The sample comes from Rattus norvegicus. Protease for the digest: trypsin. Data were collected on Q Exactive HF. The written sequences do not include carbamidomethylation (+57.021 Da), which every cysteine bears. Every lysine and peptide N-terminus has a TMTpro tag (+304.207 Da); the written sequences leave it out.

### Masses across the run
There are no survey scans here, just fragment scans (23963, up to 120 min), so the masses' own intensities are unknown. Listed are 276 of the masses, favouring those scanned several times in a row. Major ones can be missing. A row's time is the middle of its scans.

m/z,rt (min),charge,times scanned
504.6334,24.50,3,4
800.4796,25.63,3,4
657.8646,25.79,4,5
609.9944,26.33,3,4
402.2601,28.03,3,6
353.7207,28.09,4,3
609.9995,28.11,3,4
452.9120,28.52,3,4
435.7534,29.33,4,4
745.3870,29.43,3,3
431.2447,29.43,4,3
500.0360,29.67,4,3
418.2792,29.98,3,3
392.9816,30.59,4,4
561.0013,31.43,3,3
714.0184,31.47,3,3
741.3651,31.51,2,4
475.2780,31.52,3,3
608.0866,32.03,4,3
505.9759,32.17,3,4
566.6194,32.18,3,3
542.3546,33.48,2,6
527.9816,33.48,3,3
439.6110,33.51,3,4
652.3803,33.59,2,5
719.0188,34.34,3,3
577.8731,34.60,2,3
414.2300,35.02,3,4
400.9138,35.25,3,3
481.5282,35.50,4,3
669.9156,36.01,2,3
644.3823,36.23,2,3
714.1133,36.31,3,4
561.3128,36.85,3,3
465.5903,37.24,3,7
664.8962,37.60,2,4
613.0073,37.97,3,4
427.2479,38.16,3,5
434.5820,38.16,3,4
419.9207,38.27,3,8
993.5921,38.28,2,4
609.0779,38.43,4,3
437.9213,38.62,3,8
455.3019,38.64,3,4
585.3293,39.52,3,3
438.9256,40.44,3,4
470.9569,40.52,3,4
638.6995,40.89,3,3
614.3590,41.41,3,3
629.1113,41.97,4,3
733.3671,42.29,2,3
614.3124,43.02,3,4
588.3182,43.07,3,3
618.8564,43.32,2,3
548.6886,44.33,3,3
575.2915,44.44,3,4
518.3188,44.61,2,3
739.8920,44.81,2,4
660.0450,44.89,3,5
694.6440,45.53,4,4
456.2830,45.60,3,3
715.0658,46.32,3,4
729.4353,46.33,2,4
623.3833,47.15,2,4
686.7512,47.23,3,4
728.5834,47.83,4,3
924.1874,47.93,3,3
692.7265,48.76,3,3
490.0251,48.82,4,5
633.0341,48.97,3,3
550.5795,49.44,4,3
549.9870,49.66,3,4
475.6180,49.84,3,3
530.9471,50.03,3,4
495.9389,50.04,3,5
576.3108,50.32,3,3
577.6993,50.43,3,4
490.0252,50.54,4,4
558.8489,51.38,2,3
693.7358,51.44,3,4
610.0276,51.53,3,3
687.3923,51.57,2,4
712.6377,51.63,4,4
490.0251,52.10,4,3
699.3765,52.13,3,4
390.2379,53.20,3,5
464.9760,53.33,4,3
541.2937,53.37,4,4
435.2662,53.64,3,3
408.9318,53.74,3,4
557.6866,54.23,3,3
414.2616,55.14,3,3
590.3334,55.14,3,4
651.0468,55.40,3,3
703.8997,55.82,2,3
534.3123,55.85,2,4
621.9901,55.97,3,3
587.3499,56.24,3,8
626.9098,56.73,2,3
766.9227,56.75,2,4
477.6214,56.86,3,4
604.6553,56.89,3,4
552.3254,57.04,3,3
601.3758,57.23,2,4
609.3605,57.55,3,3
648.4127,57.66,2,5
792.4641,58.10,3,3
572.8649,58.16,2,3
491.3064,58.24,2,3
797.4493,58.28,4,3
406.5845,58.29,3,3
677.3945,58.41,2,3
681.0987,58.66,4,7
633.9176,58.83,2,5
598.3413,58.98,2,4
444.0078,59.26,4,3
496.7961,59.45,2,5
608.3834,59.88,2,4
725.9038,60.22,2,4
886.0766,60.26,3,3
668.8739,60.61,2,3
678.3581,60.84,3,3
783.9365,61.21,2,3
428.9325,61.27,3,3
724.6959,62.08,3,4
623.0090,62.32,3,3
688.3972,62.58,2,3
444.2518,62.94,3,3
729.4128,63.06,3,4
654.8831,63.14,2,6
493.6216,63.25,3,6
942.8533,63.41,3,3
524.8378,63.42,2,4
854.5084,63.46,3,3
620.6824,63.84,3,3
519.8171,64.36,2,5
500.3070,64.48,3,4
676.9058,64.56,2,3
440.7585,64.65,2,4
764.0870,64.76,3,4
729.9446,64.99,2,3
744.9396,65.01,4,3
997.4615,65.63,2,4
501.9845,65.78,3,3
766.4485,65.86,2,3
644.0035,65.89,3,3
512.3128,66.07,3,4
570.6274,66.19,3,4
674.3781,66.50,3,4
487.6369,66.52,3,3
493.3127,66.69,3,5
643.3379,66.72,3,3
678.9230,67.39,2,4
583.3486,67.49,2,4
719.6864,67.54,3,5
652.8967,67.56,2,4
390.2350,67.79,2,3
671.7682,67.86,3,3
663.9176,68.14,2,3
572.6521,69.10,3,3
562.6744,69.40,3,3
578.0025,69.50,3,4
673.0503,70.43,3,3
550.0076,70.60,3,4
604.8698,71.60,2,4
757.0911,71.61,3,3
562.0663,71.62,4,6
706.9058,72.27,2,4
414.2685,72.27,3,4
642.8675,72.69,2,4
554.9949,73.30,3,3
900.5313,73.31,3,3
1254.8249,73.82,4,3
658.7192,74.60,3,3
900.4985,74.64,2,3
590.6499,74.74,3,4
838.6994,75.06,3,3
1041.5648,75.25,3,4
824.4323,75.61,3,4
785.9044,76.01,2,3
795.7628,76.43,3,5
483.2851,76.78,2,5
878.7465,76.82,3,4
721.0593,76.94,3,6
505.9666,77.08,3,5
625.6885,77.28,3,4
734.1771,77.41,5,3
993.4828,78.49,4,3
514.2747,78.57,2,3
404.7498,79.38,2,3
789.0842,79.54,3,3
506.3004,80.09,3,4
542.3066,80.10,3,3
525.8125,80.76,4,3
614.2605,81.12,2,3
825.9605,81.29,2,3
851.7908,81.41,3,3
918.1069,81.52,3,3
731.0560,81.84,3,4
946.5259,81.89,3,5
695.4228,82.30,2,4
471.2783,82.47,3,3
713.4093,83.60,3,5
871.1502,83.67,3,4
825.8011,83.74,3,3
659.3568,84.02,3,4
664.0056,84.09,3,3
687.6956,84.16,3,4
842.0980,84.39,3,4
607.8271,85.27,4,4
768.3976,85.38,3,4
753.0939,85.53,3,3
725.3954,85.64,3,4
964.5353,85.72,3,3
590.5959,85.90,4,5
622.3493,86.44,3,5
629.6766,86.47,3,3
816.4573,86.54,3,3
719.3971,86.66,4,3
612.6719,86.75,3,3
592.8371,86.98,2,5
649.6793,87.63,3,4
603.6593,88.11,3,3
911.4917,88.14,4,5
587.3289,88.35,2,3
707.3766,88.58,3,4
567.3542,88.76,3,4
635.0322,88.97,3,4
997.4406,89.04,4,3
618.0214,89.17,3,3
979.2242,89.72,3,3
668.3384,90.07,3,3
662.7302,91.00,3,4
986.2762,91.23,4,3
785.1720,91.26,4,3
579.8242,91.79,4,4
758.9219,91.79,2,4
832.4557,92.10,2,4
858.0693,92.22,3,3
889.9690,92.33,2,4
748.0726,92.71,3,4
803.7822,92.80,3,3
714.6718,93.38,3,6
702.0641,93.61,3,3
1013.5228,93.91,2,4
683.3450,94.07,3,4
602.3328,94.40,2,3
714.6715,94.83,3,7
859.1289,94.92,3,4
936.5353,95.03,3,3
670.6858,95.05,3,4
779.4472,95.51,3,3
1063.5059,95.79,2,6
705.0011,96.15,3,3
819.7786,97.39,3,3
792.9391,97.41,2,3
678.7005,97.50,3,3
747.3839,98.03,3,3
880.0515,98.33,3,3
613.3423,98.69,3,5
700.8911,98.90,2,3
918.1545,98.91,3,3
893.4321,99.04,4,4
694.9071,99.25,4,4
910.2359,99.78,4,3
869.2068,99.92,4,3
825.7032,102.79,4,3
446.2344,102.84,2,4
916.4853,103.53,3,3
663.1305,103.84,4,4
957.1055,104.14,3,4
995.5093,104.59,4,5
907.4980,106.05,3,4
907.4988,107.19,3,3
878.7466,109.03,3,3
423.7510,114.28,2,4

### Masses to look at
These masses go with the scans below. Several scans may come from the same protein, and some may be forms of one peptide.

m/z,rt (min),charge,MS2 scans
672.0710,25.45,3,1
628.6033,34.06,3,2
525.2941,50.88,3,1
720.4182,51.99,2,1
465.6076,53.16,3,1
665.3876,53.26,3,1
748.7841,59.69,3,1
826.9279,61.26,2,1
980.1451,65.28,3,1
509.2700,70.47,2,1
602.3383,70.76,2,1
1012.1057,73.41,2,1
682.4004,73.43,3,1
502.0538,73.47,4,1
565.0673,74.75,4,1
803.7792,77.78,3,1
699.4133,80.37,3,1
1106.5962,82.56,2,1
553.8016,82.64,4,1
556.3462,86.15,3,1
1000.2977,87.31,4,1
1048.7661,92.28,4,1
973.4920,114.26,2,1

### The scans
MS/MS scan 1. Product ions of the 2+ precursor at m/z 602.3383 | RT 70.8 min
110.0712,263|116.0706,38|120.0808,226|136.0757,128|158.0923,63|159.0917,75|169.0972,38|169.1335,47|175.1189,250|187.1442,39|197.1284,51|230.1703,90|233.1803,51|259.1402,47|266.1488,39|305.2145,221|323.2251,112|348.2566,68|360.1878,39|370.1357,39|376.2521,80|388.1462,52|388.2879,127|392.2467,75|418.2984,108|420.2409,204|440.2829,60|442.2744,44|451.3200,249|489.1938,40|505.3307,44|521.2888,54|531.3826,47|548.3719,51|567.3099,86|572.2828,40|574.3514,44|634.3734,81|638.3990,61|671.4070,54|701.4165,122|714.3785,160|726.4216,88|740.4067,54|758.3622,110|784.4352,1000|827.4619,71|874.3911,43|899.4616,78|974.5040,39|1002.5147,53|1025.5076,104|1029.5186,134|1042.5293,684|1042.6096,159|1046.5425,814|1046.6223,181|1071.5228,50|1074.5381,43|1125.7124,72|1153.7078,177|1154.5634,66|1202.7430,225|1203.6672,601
Peaks accounted for: [(175.12, "y1"), (784.44, "y6"), (420.24, "b1"), (567.31, "b2"), (714.38, "b3"), (827.46, "b4"), (158.09, "y1-NH3"), (259.14, "y2-NH3"), (360.19, "y3-NH3"), (392.25, "a1"), (1203.67, "p"), (120.08, "imm(F)"), (305.21, "whole tag")]
Proposed sequence: N(deam)FFLTTR
Certainty: 0.98
Competing matches: none found
Protein: Calpain-2 catalytic subunit (Capn2, Q07009)

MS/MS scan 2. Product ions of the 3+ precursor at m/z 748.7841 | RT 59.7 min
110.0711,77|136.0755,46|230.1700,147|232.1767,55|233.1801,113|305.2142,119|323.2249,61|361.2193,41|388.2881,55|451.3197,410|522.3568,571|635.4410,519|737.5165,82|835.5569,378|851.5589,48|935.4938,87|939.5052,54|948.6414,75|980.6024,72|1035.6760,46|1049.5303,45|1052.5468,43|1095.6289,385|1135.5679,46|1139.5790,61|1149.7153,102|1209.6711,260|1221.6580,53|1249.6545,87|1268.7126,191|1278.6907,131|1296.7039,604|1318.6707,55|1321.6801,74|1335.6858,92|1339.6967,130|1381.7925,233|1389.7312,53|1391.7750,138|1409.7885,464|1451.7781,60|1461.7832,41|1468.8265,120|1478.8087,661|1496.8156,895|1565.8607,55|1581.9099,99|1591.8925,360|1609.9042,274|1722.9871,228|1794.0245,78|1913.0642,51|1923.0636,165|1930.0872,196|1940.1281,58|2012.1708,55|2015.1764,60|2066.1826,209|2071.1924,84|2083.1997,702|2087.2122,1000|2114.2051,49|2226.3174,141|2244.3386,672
Peaks accounted for: [(451.32, "y1"), (522.36, "y2"), (635.44, "y3"), (835.56, "y5"), (948.64, "y6"), (1035.68, "y7"), (1149.72, "y8"), (737.52, "b1"), (851.56, "b2"), (980.60, "b3"), (1095.63, "b4"), (1209.67, "b5"), (1296.70, "b6"), (1409.79, "b7"), (1496.82, "b8"), (1609.90, "b9"), (1722.99, "b10"), (1794.02, "b11"), (1278.69, "b6-H2O"), (1391.78, "b7-H2O"), (1478.81, "b8-H2O"), (1591.89, "b9-H2O"), (1268.71, "a6"), (1381.79, "a7"), (1468.83, "a8"), (1581.91, "a9"), (2244.34, "p"), (305.21, "whole tag")]
Proposed sequence: KNEDNSLSILAK
Certainty: 0.99
Competing matches: none found
Protein: Cadherin-8 (Cdh8, O54800)

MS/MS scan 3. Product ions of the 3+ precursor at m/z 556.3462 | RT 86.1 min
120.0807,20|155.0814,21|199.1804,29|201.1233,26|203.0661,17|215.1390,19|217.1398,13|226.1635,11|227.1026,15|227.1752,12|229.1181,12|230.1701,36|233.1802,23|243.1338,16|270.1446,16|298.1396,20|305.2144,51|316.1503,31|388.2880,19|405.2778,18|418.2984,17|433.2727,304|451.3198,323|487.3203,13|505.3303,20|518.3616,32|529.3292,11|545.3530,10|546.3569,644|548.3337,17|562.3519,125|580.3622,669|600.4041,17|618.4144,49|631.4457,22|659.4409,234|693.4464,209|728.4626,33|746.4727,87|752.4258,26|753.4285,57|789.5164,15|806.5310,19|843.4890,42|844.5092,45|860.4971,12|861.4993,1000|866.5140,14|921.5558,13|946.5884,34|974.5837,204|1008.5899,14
Peaks accounted for: [(451.32, "y1"), (226.16, "y1++"), (580.36, "y2"), (693.45, "y3"), (806.53, "y4"), (921.56, "y5"), (1008.59, "y6"), (433.27, "b1"), (546.36, "b2"), (659.44, "b3"), (746.47, "b4"), (861.50, "b5"), (974.58, "b6"), (562.35, "y2-H2O"), (529.33, "b2-NH3"), (728.46, "b4-H2O"), (843.49, "b5-H2O"), (405.28, "a1"), (518.36, "a2"), (631.45, "a3"), (946.59, "a6"), (199.18, "int(LL-CO)"), (201.12, "int(LS)"), (203.07, "int(SD)"), (215.14, "int(IE-CO)"), (227.18, "int(LL)"), (229.12, "int(DL)"), (243.13, "int(IE)"), (298.14, "int(LSD-H2O)"), (316.15, "int(LSD)"), (305.21, "whole tag")]
Proposed sequence: QLLSDLIEK
Certainty: 0.99
Competing matches: none found
Protein: Plexin-A1 (Plxna1, A0A8I6AGW9)

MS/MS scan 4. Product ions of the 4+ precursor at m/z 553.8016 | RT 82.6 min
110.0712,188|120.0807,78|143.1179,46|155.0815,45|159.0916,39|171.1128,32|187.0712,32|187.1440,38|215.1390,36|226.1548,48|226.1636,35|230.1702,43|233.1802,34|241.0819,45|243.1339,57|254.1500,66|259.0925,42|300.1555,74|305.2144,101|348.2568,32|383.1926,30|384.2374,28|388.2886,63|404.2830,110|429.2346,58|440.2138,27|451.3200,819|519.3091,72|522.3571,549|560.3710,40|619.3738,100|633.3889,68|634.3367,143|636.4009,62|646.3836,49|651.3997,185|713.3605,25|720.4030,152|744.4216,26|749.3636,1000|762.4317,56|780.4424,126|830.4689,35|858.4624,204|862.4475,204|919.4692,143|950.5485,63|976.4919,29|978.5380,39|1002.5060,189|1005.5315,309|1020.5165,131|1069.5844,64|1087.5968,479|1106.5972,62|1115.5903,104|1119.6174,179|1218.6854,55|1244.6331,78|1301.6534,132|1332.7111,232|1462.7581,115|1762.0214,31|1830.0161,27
Peaks accounted for: [(451.32, "y1"), (226.16, "y1++"), (522.36, "y2"), (651.40, "y3"), (780.44, "y4"), (950.55, "y6"), (404.28, "b1"), (519.31, "b2"), (634.34, "b3"), (749.36, "b4"), (862.45, "b5"), (919.47, "b6"), (1020.52, "b7"), (633.39, "y3-H2O"), (762.43, "y4-H2O"), (1002.51, "b7-H2O"), (1115.59, "b8-H2O"), (1244.63, "b9-H2O"), (1301.65, "b10-H2O"), (1106.60, "p++"), (143.12, "int(LG-CO)"), (171.11, "int(LG)"), (187.07, "int(EG)"), (187.14, "int(TI-CO)"), (215.14, "int(TI)"), (241.08, "int(EE-H2O)"), (243.13, "int(IE)"), (259.09, "int(EE)"), (300.16, "int(IEG)"), (305.21, "whole tag")]
Proposed sequence: VDDDLGTIEGLEEAK
Certainty: 0.99
Competing matches: none found
Protein: Myosin-10 (Myh10, Q9JLT0)

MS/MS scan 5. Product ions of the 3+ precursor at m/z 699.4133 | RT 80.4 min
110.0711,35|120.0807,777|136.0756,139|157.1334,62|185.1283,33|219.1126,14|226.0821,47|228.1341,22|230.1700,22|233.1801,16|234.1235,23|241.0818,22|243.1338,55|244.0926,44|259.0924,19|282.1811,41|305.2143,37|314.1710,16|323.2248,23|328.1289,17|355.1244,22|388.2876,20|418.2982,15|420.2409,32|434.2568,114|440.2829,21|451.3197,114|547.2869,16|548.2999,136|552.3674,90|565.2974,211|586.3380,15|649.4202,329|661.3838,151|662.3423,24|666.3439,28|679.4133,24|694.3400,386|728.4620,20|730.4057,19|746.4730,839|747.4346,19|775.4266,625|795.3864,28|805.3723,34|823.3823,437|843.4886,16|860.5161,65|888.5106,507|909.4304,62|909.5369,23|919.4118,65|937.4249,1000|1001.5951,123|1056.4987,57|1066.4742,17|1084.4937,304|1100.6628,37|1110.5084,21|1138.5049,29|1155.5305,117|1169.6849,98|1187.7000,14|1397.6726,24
Peaks accounted for: [(451.32, "y1"), (552.37, "y2"), (649.42, "y3"), (746.47, "y4"), (909.54, "y5"), (420.24, "b1"), (548.30, "b2"), (661.38, "b3"), (775.43, "b4"), (888.51, "b5"), (1001.60, "b6"), (1100.66, "b7"), (1187.70, "b8"), (728.46, "y4-H2O"), (1169.68, "b8-H2O"), (747.43, "a4"), (860.52, "a5"), (228.13, "int(LN)"), (136.08, "imm(Y)"), (305.21, "whole tag")]
Proposed sequence: DQLNIIVSYPPTK
Certainty: 0.99
Competing matches: none found
Protein: Phosphatidylinositol 3-kinase catalytic subunit type 3 (Pik3c3, O88763)

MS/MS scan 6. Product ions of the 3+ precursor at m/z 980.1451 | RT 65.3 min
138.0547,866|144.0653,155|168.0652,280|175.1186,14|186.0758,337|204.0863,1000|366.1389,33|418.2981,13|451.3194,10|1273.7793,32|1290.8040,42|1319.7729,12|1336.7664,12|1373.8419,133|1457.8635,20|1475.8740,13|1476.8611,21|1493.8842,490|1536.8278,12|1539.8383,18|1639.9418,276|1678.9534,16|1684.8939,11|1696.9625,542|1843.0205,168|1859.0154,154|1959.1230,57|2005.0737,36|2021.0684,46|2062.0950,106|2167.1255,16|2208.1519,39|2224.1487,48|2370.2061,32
Peaks accounted for: [(175.12, "y1"), (418.30, "b1"), (138.05, "ox HexNAc fragment"), (144.07, "ox HexNAc fragment"), (168.07, "ox HexNAc-2H2O"), (186.08, "ox HexNAc-H2O"), (204.09, "ox HexNAc"), (366.14, "ox HexHexNAc"), (1290.80, "Y0"), (1493.88, "Y1"), (1639.94, "Y1+Fuc"), (1696.96, "Y2"), (1843.02, "Y2+Fuc"), (1859.02, "Y3"), (2021.07, "Y4")]
Proposed sequence: LSGN(HexNAc5Hex3Fuc1)LTLLR
Certainty: 0.90
Competing matches: none found
Protein: Plexin-A1 (Plxna1, A0A8I6AGW9)

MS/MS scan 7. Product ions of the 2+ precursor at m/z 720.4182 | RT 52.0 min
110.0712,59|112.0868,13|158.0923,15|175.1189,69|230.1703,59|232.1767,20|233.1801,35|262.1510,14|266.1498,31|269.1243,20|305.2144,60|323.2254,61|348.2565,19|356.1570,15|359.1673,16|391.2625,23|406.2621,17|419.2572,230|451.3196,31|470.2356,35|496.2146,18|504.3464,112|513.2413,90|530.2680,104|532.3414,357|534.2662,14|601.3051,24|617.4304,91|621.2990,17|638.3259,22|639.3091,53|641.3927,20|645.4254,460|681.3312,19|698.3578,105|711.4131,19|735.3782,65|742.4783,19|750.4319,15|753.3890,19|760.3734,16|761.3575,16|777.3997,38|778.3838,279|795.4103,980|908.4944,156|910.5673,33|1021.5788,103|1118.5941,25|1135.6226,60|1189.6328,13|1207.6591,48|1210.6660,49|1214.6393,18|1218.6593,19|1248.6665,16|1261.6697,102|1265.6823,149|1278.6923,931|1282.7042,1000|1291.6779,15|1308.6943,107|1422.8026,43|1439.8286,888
Peaks accounted for: [(175.12, "y1"), (262.15, "y2"), (530.27, "y5"), (601.31, "y6"), (698.36, "y7"), (795.41, "y8"), (908.49, "y9"), (1021.58, "y10"), (419.26, "b1"), (532.34, "b2"), (645.43, "b3"), (742.48, "b4"), (910.57, "b6"), (158.09, "y1-NH3"), (359.17, "y3-NH3"), (513.24, "y5-NH3"), (681.33, "y7-NH3"), (777.40, "y8-H2O"), (778.38, "y8-NH3"), (391.26, "a1"), (504.35, "a2"), (617.43, "a3"), (711.41, "p-H2O++"), (1439.83, "p"), (266.15, "int(PPA)"), (269.12, "int(PGN)"), (356.16, "int(PGNS)"), (534.27, "int(PPAPGN)"), (112.09, "imm(R-NH3)"), (305.21, "whole tag")]
Proposed sequence: NLLPPAPGNSR
Certainty: 0.99
Competing matches: none found
Protein: Plexin-A1 (Plxna1, A0A8I6AGW9)

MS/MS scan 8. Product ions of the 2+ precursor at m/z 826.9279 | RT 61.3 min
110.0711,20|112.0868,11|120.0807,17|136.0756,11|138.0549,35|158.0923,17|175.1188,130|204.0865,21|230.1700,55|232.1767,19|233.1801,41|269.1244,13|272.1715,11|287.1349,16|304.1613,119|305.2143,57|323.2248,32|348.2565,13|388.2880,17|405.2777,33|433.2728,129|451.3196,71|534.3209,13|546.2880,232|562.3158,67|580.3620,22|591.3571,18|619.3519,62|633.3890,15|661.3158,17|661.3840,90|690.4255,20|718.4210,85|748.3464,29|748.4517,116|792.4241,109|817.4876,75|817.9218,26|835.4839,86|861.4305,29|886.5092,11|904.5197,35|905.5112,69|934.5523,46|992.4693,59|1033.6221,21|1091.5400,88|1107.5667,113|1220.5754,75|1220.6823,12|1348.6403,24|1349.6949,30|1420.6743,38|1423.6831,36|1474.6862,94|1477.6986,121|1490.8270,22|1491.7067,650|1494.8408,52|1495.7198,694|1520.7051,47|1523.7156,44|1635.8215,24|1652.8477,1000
Peaks accounted for: [(175.12, "y1"), (304.16, "y2"), (546.29, "y4"), (661.32, "y5"), (748.35, "y6"), (861.43, "y7"), (992.47, "y8"), (1091.54, "y9"), (1220.58, "y10"), (433.27, "b1"), (562.32, "b2"), (661.38, "b3"), (792.42, "b4"), (905.51, "b5"), (1107.57, "b7"), (1349.69, "b9"), (158.09, "y1-NH3"), (287.13, "y2-NH3"), (405.28, "a1"), (534.32, "a2"), (633.39, "a3"), (817.92, "p-H2O++"), (1652.85, "p"), (112.09, "imm(R-NH3)"), (305.21, "whole tag")]
Proposed sequence: QEVMISDLEER
Certainty: 0.99
Competing matches: none found
Protein: Myosin-10 (Myh10, Q9JLT0)

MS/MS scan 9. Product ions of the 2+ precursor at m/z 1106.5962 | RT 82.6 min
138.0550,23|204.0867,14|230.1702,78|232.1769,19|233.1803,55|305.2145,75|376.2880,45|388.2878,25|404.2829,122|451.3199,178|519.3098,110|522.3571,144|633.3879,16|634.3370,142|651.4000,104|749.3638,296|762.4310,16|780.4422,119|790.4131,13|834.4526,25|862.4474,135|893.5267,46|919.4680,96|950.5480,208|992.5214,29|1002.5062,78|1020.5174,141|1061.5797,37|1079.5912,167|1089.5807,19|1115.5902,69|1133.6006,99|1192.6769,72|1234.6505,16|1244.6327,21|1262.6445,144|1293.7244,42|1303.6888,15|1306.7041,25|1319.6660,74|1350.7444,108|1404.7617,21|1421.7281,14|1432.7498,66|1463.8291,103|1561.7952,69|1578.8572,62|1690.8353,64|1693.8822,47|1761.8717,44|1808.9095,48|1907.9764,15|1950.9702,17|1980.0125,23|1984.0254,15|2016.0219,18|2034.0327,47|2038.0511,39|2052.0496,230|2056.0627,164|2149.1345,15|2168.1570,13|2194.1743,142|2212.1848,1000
Same neutral mass as scan 4, in a different charge state and at about the same time. The peaks in common include scan 4's b5, b6, b7, y1, y2, y3, y4 and y6.
Peaks accounted for: [(451.32, "y1"), (522.36, "y2"), (651.40, "y3"), (780.44, "y4"), (893.53, "y5"), (950.55, "y6"), (1079.59, "y7"), (1192.68, "y8"), (1293.72, "y9"), (1350.74, "y10"), (1463.83, "y11"), (1578.86, "y12"), (1693.88, "y13"), (1808.91, "y14"), (404.28, "b1"), (519.31, "b2"), (634.34, "b3"), (749.36, "b4"), (862.45, "b5"), (919.47, "b6"), (1020.52, "b7"), (1133.60, "b8"), (1262.64, "b9"), (1319.67, "b10"), (1432.75, "b11"), (1561.80, "b12"), (1690.84, "b13"), (1761.87, "b14"), (633.39, "y3-H2O"), (762.43, "y4-H2O"), (1061.58, "y7-H2O"), (1002.51, "b7-H2O"), (1115.59, "b8-H2O"), (1244.63, "b9-H2O"), (376.29, "a1"), (834.45, "a5"), (992.52, "a7"), (1234.65, "a9"), (1404.76, "a11"), (2212.18, "p"), (305.21, "whole tag")]
Proposed sequence: VDDDLGTIEGLEEAK
Certainty: 0.99
Competing matches: none found
Protein: Myosin-10 (Myh10, Q9JLT0)

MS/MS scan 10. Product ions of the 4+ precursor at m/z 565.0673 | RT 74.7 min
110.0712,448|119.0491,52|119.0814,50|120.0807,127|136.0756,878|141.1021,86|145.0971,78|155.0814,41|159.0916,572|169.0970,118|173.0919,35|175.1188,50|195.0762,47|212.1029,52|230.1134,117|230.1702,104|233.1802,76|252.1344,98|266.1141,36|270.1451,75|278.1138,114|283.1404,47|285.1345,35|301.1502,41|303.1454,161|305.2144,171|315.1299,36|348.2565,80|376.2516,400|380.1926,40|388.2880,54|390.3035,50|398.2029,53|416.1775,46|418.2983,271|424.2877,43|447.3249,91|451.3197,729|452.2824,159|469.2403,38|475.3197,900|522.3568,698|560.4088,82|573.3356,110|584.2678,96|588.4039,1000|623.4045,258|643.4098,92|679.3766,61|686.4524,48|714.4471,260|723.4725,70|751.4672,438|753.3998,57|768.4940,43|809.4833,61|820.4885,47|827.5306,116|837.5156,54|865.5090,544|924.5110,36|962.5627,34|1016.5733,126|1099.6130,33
Peaks accounted for: [(451.32, "y1"), (522.36, "y2"), (623.40, "y3"), (809.48, "y4"), (924.51, "y5"), (376.25, "b1"), (475.32, "b2"), (588.40, "b3"), (751.47, "b4"), (865.51, "b5"), (962.56, "b6"), (1016.57, "b7-NH3"), (348.26, "a1"), (447.32, "a2"), (560.41, "a3"), (723.47, "a4"), (837.52, "a5"), (141.10, "int(PA-CO)"), (145.10, "int(AT-CO)"), (155.08, "int(AT-H2O)"), (169.10, "int(PA)"), (173.09, "int(AT)"), (212.10, "int(NP)"), (230.11, "int(TQ)"), (252.13, "int(PAT-H2O)"), (270.15, "int(PAT)"), (278.11, "int(YN)"), (283.14, "int(NPA)"), (301.15, "int(ATQ)"), (315.13, "int(QAD)"), (398.20, "int(PATQ)"), (416.18, "int(TQAD)"), (469.24, "int(PATQA)"), (584.27, "int(PATQAD)"), (136.08, "imm(Y)"), (159.09, "imm(W)"), (305.21, "whole tag")]
Proposed sequence: AVIYNPATQADWTAK
Certainty: 0.99
Competing matches: none found
Protein: Myosin-10 (Myh10, Q9JLT0)

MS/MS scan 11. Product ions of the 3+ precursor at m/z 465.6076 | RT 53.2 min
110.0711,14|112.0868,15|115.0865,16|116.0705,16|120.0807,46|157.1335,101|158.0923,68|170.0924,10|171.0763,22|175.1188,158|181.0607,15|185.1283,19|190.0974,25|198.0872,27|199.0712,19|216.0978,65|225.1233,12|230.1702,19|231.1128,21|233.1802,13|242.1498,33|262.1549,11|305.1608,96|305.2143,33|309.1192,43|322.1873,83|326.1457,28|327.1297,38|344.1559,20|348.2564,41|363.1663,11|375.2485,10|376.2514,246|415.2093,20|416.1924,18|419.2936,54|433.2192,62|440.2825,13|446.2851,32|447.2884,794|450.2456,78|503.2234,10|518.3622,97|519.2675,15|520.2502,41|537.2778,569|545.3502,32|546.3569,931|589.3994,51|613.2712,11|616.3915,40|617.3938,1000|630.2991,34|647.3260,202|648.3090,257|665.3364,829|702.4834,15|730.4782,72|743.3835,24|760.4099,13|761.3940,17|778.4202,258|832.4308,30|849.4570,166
Peaks accounted for: [(175.12, "y1"), (322.19, "y2"), (450.25, "y3"), (537.28, "y4"), (665.34, "y5"), (778.42, "y6"), (849.46, "y7"), (376.25, "b1"), (447.29, "b2"), (546.36, "b3"), (617.39, "b4"), (730.48, "b5"), (158.09, "y1-NH3"), (305.16, "y2-NH3"), (433.22, "y3-NH3"), (519.27, "y4-H2O"), (520.25, "y4-NH3"), (647.33, "y5-H2O"), (648.31, "y5-NH3"), (760.41, "y6-H2O"), (761.39, "y6-NH3"), (832.43, "y7-NH3"), (348.26, "a1"), (419.29, "a2"), (518.36, "a3"), (589.40, "a4"), (702.48, "a5"), (157.13, "int(AI-CO)"), (185.13, "int(AI)"), (198.09, "int(QS-H2O)"), (216.10, "int(QS)"), (242.15, "int(IQ)"), (326.15, "int(QSQ-H2O)"), (344.16, "int(QSQ)"), (363.17, "int(SQF)"), (112.09, "imm(R-NH3)"), (120.08, "imm(F)"), (305.21, "whole tag")]
Proposed sequence: AAVAIQSQFR
Certainty: 0.99
Competing matches: none found
Protein: Calmodulin regulator protein PCP4 (Pcp4, P63055)

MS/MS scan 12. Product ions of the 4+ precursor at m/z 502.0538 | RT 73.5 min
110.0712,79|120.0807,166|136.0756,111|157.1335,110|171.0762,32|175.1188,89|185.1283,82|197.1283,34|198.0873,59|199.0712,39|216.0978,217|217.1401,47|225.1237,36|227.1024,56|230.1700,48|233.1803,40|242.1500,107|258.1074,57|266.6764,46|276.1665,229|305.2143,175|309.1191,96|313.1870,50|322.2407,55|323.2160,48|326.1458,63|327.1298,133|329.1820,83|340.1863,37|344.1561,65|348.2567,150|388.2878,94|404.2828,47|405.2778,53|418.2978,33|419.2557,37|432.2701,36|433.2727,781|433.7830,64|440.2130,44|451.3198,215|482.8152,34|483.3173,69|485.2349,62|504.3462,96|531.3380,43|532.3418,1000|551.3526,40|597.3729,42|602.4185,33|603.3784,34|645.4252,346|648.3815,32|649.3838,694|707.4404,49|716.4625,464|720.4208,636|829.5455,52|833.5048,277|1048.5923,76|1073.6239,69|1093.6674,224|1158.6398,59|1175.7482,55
Peaks accounted for: [(451.32, "y1"), (649.38, "y3"), (720.42, "y4"), (833.50, "y5"), (1048.59, "y7"), (433.27, "b1"), (532.34, "b2"), (645.43, "b3"), (716.46, "b4"), (829.55, "b5"), (1158.64, "y8-H2O"), (405.28, "a1"), (504.35, "a2"), (157.13, "int(LA-CO)"), (171.08, "int(DT(-h2o)-CO)"), (185.13, "int(LA)"), (198.09, "int(QS-H2O)"), (199.07, "int(DT(-h2o))"), (216.10, "int(QS)"), (242.15, "int(LQ)"), (313.19, "int(ALQ)"), (326.15, "int(QSQ-H2O)"), (329.18, "int(LQS)"), (344.16, "int(QSQ)"), (305.21, "whole tag")]
Proposed sequence: QVLALQSQLADT(-h2o)K
Certainty: 0.60
Competing matches: QVLALQSQLAD(-h2o)TK 0.30
Protein: Myosin-10 (Myh10, Q9JLT0)

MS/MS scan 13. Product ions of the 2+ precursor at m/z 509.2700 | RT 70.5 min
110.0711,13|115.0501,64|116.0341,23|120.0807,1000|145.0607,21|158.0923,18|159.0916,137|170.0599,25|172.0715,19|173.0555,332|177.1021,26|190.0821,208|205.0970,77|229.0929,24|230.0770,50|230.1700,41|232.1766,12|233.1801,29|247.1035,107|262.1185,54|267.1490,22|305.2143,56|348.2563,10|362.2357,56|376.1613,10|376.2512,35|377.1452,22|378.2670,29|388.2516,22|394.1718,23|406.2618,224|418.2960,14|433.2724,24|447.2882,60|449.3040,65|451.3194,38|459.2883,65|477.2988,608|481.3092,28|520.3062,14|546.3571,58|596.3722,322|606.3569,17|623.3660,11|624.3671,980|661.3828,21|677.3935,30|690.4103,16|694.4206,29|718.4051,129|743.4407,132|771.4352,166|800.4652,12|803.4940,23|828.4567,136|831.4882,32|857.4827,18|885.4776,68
Peaks accounted for: [(190.08, "y2"), (247.10, "y3"), (394.17, "y4"), (406.26, "b1"), (477.30, "b2"), (624.37, "b3"), (771.44, "b4"), (828.46, "b5"), (885.48, "b6"), (115.05, "y1-H2O"), (116.03, "y1-NH3"), (172.07, "y2-H2O"), (173.06, "y2-NH3"), (229.09, "y3-H2O"), (230.08, "y3-NH3"), (376.16, "y4-H2O"), (377.15, "y4-NH3"), (459.29, "b2-H2O"), (606.36, "b3-H2O"), (378.27, "a1"), (449.30, "a2"), (596.37, "a3"), (743.44, "a4"), (800.47, "a5"), (857.48, "a6"), (177.10, "int(FG-CO)"), (205.10, "int(FG)"), (262.12, "int(FGG)"), (120.08, "imm(F)"), (305.21, "whole tag")]
Proposed sequence: TAFFGGN
Certainty: 0.99
Competing matches: none found
Protein: Glutathione S-transferase omega-1 (Gsto1, Q9Z339)

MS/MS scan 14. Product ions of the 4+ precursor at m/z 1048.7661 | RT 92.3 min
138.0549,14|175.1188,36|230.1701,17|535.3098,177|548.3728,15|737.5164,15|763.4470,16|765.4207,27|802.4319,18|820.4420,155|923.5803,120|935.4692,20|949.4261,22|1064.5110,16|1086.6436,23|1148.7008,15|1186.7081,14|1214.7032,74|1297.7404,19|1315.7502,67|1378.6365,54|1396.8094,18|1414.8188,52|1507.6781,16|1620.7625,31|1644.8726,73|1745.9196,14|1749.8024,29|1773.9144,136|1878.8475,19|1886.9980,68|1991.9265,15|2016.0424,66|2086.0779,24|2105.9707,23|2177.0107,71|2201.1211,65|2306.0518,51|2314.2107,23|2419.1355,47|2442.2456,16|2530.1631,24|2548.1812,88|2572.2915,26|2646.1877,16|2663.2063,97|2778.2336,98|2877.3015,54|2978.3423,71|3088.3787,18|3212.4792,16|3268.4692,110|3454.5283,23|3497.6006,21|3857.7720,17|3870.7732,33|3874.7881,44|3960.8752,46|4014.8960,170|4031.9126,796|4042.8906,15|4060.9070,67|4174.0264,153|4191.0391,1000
Peaks accounted for: [(175.12, "y1"), (535.31, "y4"), (820.44, "y7"), (935.47, "y8"), (1064.51, "y9"), (1378.64, "y12"), (1507.68, "y13"), (1620.76, "y14"), (1749.80, "y15"), (1878.85, "y16"), (1991.93, "y17"), (2105.97, "y18"), (2177.01, "y19"), (2306.05, "y20"), (2419.14, "y21"), (2548.18, "y22"), (2663.21, "y23"), (2778.23, "y24"), (2877.30, "y25"), (2978.34, "y26"), (737.52, "b1"), (923.58, "b3"), (1086.64, "b4"), (1214.70, "b5"), (1315.75, "b6"), (1414.82, "b7"), (765.42, "b8++"), (1644.87, "b9"), (1773.91, "b10"), (1887.00, "b11"), (2016.04, "b12"), (2201.12, "b14"), (2314.21, "b15"), (2572.29, "b17"), (802.43, "y7-H2O"), (2530.16, "y22-H2O"), (2646.19, "y23-NH3"), (3088.38, "y27-H2O"), (1297.74, "b6-H2O"), (1396.81, "b7-H2O"), (1186.71, "a5"), (1745.92, "a10")]
Proposed sequence: KADYQTVDDEIEANIEEIEANEEDIGDGFRR
Certainty: 0.99
Competing matches: none found
Protein: Calpain-2 catalytic subunit (Capn2, Q07009)

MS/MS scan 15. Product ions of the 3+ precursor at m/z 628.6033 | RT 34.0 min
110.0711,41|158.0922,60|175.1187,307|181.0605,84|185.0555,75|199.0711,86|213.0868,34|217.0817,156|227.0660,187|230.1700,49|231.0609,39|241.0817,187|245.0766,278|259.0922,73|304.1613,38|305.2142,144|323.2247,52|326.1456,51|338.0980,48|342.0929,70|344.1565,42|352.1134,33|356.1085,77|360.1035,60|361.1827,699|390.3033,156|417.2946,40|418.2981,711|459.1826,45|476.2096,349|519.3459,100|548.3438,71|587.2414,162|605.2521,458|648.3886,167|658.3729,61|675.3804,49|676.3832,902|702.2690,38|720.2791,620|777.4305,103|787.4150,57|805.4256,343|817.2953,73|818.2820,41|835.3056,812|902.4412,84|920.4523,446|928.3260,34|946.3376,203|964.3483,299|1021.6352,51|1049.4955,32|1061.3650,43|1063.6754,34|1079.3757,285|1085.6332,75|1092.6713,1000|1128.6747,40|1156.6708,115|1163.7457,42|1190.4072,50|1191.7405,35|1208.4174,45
Peaks accounted for: [(175.12, "y1"), (304.16, "y2"), (361.18, "y3"), (476.21, "y4"), (605.25, "y5"), (720.28, "y6"), (835.31, "y7"), (964.35, "y8"), (1079.38, "y9"), (1208.42, "y10"), (418.30, "b1"), (676.38, "b3"), (805.43, "b4"), (920.45, "b5"), (1049.50, "b6"), (158.09, "y1-NH3"), (344.16, "y3-NH3"), (459.18, "y4-NH3"), (587.24, "y5-H2O"), (702.27, "y6-H2O"), (817.30, "y7-H2O"), (818.28, "y7-NH3"), (946.34, "y8-H2O"), (1061.37, "y9-H2O"), (1190.41, "y10-H2O"), (658.37, "b3-H2O"), (787.42, "b4-H2O"), (902.44, "b5-H2O"), (390.30, "a1"), (519.35, "a2"), (648.39, "a3"), (777.43, "a4"), (217.08, "int(ED-CO)"), (227.07, "int(ED-H2O)"), (231.06, "int(DD)"), (241.08, "int(EE-H2O)"), (245.08, "int(ED)"), (259.09, "int(EE)"), (342.09, "int(DED-H2O)"), (360.10, "int(DED)"), (305.21, "whole tag")]
Proposed sequence: LEEEDEDDEDGER
Certainty: 0.99
Competing matches: none found
Protein: Calpain-2 catalytic subunit (Capn2, Q07009)

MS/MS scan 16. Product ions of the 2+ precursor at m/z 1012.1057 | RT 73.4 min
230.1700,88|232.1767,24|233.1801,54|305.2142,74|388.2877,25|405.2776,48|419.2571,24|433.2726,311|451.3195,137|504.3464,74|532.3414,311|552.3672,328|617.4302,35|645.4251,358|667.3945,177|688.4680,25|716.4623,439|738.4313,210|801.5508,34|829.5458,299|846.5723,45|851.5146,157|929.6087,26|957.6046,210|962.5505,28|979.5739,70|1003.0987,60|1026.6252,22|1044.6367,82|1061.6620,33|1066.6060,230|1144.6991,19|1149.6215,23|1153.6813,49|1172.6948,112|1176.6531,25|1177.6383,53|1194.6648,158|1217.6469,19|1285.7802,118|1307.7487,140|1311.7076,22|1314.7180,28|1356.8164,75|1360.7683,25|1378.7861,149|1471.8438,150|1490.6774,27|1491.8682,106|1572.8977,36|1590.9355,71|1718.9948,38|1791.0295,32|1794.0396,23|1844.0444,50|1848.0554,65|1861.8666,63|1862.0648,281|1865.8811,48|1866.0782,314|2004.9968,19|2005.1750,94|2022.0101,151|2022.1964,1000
Peaks accounted for: [(451.32, "y1"), (552.37, "y2"), (667.39, "y3"), (738.43, "y4"), (851.51, "y5"), (979.57, "y6"), (1066.61, "y7"), (1194.66, "y8"), (1307.75, "y9"), (1378.79, "y10"), (1491.87, "y11"), (1590.94, "y12"), (433.27, "b1"), (532.34, "b2"), (645.43, "b3"), (716.46, "b4"), (829.55, "b5"), (957.60, "b6"), (1044.64, "b7"), (1172.69, "b8"), (1285.78, "b9"), (1356.82, "b10"), (1471.84, "b11"), (1572.90, "b12"), (962.55, "y6-NH3"), (1176.65, "y8-H2O"), (1177.64, "y8-NH3"), (1360.77, "y10-H2O"), (1026.63, "b7-H2O"), (405.28, "a1"), (504.35, "a2"), (617.43, "a3"), (688.47, "a4"), (801.55, "a5"), (929.61, "a6"), (1144.70, "a8"), (1003.10, "p-H2O++"), (305.21, "whole tag")]
Proposed sequence: QVLALQSQLADTK
Certainty: 0.99
Competing matches: none found
Protein: Myosin-10 (Myh10, Q9JLT0)

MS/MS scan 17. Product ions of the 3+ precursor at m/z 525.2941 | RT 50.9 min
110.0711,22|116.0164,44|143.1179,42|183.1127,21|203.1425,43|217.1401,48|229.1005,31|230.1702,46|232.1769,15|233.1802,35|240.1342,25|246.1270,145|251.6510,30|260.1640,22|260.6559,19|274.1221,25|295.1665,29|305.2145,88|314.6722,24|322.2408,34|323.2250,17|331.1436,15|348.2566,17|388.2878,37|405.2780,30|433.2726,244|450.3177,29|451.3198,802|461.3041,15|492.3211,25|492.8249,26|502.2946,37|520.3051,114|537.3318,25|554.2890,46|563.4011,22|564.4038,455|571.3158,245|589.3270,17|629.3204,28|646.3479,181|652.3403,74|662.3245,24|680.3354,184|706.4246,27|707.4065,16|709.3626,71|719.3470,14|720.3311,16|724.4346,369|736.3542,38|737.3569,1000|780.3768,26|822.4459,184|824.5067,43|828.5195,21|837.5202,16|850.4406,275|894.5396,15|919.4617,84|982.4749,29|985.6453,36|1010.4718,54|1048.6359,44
Peaks accounted for: [(451.32, "y1"), (564.40, "y2"), (724.43, "y3"), (837.52, "y4"), (894.54, "y5"), (433.27, "b1"), (520.31, "b2"), (680.34, "b3"), (737.36, "b4"), (850.44, "b5"), (1010.47, "b6"), (706.42, "y3-H2O"), (707.41, "y3-NH3"), (502.29, "b2-H2O"), (662.32, "b3-H2O"), (719.35, "b4-H2O"), (720.33, "b4-NH3"), (405.28, "a1"), (652.34, "a3"), (709.36, "a4"), (822.45, "a5"), (982.47, "a6"), (246.13, "int(LC-CO)"), (274.12, "int(LC)"), (331.14, "int(CGL)"), (305.21, "whole tag")]
Proposed sequence: QSCGLCLK
Certainty: 0.99
Competing matches: none found
Protein: Plexin-A1 (Plxna1, A0A8I6AGW9)

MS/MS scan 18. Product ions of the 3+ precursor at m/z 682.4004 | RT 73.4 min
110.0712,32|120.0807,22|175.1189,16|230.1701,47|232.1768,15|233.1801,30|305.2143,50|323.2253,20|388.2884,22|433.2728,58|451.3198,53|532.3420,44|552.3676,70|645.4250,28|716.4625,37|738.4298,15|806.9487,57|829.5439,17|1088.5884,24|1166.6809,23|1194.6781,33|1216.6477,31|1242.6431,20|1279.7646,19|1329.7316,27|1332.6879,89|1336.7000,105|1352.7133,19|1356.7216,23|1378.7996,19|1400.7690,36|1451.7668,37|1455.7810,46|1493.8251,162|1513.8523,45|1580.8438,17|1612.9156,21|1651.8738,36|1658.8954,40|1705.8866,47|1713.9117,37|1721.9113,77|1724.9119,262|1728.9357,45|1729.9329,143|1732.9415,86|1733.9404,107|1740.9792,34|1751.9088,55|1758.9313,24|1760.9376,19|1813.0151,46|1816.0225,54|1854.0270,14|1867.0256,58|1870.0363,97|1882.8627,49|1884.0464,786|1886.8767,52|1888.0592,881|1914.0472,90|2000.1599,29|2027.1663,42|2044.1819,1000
Peaks accounted for: no assignments
Proposed sequence: no reliable match

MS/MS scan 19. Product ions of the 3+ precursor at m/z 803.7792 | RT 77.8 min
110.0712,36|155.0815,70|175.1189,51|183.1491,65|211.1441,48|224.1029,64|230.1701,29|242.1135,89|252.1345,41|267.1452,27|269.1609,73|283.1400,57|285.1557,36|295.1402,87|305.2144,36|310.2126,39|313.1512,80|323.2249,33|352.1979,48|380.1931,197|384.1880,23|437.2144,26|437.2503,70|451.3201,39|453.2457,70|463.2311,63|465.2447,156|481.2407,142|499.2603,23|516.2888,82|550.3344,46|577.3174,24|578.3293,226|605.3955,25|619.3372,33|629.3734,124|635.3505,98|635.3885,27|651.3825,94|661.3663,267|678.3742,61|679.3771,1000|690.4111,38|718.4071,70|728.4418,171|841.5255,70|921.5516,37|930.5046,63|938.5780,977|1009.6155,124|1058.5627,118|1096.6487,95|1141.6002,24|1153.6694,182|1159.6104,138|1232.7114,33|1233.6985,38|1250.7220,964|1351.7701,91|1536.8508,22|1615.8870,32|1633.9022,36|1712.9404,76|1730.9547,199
Peaks accounted for: [(175.12, "y1"), (516.29, "y4"), (629.37, "y5"), (728.44, "y6"), (841.53, "y7"), (938.58, "y8"), (1009.62, "y9"), (1096.65, "y10"), (1153.67, "y11"), (1250.72, "y12"), (1351.77, "y13"), (1536.85, "y15"), (1633.90, "y16"), (1730.95, "y17"), (465.24, "b1"), (578.33, "b2"), (679.38, "b3"), (930.50, "b6"), (1058.56, "b7"), (1159.61, "b8"), (499.26, "y4-NH3"), (921.55, "y8-NH3"), (1232.71, "y12-H2O"), (1233.70, "y12-NH3"), (1615.89, "y16-H2O"), (1712.94, "y17-H2O"), (661.37, "b3-H2O"), (1141.60, "b8-H2O"), (437.25, "a1"), (550.33, "a2"), (651.38, "a3"), (155.08, "int(PG)"), (183.15, "int(PI-CO)"), (211.14, "int(PI)"), (224.10, "int(PGS-H2O)"), (242.11, "int(PGS)"), (252.13, "int(PPG)"), (283.14, "int(PGQ)"), (310.21, "int(PIV)"), (313.15, "int(PGSA)"), (380.19, "int(PPGQ)"), (384.19, "int(PGQT)"), (481.24, "int(PPGQT)"), (305.21, "whole tag")]
Proposed sequence: CLTPPGQTPGSAPIVININR
Certainty: 0.99
Competing matches: none found
Protein: Plexin-A1 (Plxna1, A0A8I6AGW9)

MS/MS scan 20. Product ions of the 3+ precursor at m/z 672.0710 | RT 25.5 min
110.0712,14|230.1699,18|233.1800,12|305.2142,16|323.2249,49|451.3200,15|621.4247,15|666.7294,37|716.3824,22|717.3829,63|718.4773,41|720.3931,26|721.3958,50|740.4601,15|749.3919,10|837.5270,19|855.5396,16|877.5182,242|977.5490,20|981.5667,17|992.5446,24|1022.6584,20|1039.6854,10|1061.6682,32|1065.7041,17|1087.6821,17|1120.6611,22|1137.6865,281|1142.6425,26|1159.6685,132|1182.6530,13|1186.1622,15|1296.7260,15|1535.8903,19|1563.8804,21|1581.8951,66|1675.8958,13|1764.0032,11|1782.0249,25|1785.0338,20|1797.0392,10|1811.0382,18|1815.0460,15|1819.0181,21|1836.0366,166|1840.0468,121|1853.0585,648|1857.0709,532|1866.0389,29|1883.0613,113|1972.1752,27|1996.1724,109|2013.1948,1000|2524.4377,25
Peaks accounted for: [(451.32, "y1"), (621.42, "y3"), (718.48, "y4"), (855.54, "y5"), (992.54, "y6"), (1022.66, "b3"), (1159.67, "b4"), (1296.73, "b5"), (1563.88, "b8"), (1535.89, "y8-H2O"), (1142.64, "b4-NH3"), (110.07, "imm(H)"), (305.21, "whole tag")]
Proposed sequence: RKEDHPGIK, carrying a sodium ion in place of a proton (+21.982 Da) at an undetermined site
Certainty: 0.40
Competing matches: another sequence or form 0.60
Protein: Glutathione S-transferase omega-1 (Gsto1, Q9Z339), if the peptide is right

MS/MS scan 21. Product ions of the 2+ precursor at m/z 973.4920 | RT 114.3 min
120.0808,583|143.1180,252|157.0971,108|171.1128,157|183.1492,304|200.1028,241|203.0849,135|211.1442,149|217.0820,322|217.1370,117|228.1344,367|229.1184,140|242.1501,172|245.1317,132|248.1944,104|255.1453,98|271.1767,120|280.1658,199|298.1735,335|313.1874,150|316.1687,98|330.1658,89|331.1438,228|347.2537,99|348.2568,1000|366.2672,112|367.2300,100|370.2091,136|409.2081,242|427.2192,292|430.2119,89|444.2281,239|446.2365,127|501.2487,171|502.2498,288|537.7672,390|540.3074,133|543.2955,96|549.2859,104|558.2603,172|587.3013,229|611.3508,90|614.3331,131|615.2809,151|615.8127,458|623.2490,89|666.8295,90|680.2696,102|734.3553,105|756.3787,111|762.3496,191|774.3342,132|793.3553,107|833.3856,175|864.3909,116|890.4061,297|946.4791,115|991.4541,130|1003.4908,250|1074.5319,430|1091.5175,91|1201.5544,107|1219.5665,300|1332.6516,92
Peaks accounted for: no assignments
Proposed sequence: no peptide assigned

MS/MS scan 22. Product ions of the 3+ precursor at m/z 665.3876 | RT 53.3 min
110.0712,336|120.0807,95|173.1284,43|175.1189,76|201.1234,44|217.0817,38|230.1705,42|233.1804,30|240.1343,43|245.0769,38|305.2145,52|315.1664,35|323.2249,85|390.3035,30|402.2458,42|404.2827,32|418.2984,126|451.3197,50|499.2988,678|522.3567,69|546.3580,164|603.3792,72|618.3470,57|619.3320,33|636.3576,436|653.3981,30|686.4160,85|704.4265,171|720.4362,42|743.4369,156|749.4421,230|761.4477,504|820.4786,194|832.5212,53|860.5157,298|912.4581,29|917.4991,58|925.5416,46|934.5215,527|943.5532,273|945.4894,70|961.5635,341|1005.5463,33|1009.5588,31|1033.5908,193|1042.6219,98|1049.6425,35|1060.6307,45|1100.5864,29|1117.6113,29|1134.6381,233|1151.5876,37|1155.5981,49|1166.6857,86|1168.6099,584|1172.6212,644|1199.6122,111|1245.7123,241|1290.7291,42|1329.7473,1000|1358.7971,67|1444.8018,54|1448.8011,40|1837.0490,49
Peaks accounted for: [(175.12, "y1"), (402.25, "y4"), (499.30, "y5"), (636.36, "y6"), (749.44, "y7"), (820.48, "y8"), (934.52, "y9"), (1033.59, "y10"), (1134.64, "y11"), (1290.73, "y13"), (1448.80, "y15"), (418.30, "b1"), (546.36, "b2"), (603.38, "b3"), (704.43, "b4"), (761.45, "b5"), (860.52, "b6"), (961.56, "b7"), (1060.63, "b8"), (1245.71, "b10"), (1358.80, "b11"), (619.33, "y6-NH3"), (917.50, "y9-NH3"), (1117.61, "y11-NH3"), (686.42, "b4-H2O"), (743.44, "b5-H2O"), (943.55, "b7-H2O"), (1042.62, "b8-H2O"), (390.30, "a1"), (832.52, "a6"), (173.13, "int(VT-CO)"), (201.12, "int(VT)"), (315.17, "int(TVN)"), (110.07, "imm(H)"), (305.21, "whole tag")]
Proposed sequence: LQGTGVTVNALHPGVAR
Certainty: 0.99
Competing matches: none found
Protein: Retinol dehydrogenase 13 (Rdh13, A0ABK0LU16)

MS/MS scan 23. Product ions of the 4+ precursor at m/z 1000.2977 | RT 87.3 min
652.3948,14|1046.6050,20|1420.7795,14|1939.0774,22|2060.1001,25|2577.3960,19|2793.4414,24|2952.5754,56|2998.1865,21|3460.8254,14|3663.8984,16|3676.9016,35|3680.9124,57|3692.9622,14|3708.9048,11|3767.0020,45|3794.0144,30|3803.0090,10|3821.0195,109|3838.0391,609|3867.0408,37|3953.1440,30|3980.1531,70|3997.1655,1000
Peaks accounted for: [(652.39, "y3"), (1939.08, "y15"), (2952.58, "y24"), (1046.61, "b7"), (1420.78, "b10"), (2060.10, "b16"), (3460.83, "b29")]
Proposed sequence: GLEILTDMSRPVQLSDRETLLNSATTSLNSK
Certainty: 0.60
Competing matches: another sequence or form 0.40
Protein: T-complex protein 1 subunit delta (Cct4, Q7TPB1), if the peptide is right

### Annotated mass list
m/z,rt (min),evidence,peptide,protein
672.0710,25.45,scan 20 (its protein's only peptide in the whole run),RKEDHPGIK + a sodium ion in place of a proton (+21.982 Da) (site open) (only a guess),"Gsto1, if the peptide is right (rests on one peptide)"
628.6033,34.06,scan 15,LEEEDEDDEDGER,Capn2
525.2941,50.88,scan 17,QSCGLCLK,Plxna1
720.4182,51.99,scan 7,NLLPPAPGNSR,Plxna1
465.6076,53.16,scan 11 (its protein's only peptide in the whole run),AAVAIQSQFR,Pcp4 (rests on one peptide)
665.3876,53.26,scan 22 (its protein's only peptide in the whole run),LQGTGVTVNALHPGVAR,Rdh13 (rests on one peptide)
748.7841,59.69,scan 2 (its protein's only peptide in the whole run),KNEDNSLSILAK,Cdh8 (rests on one peptide)
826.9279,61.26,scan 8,QEVMISDLEER,Myh10
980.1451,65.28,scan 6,LSGN(HexNAc5Hex3Fuc1)LTLLR,Plxna1
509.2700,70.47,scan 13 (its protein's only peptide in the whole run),TAFFGGN,Gsto1 (rests on one peptide)
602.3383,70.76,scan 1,N(deam)FFLTTR,Capn2
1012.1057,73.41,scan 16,QVLALQSQLADTK,Myh10
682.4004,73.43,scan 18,unlabelled,-
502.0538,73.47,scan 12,QVLALQSQLADT(-h2o)K (site uncertain),Myh10
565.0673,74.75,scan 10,AVIYNPATQADWTAK,Myh10
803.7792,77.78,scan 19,CLTPPGQTPGSAPIVININR,Plxna1
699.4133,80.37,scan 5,DQLNIIVSYPPTK,Pik3c3
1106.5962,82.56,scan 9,VDDDLGTIEGLEEAK,Myh10
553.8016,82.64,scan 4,VDDDLGTIEGLEEAK,Myh10
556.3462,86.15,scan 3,QLLSDLIEK,Plxna1
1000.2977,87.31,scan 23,GLEILTDMSRPVQLSDRETLLNSATTSLNSK (uncertain),"Cct4, if the peptide is right"
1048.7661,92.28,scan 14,KADYQTVDDEIEANIEEIEANEEDIGDGFRR,Capn2
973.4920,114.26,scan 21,unlabelled,-

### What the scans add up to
- Scans 1, 14 and 15: 3 peptides of Calpain-2 catalytic subunit (Capn2, Q07009). These scans cover residues 391-403, 451-457 and 506-536 of its 700 residues.
- Scans 3, 6, 7, 17 and 19: 5 peptides of Plexin-A1 (Plxna1, A0A8I6AGW9). These scans cover residues 173-181, 913-920, 1112-1131, 1274-1284 and 1509-1517 of its 1995 residues.
- Scans 4, 8, 9, 10, 12 and 16: 4 peptides of Myosin-10 (Myh10, Q9JLT0). These scans cover residues 19-33, 1032-1042, 1365-1377 and 1380-1394 of its 1976 residues.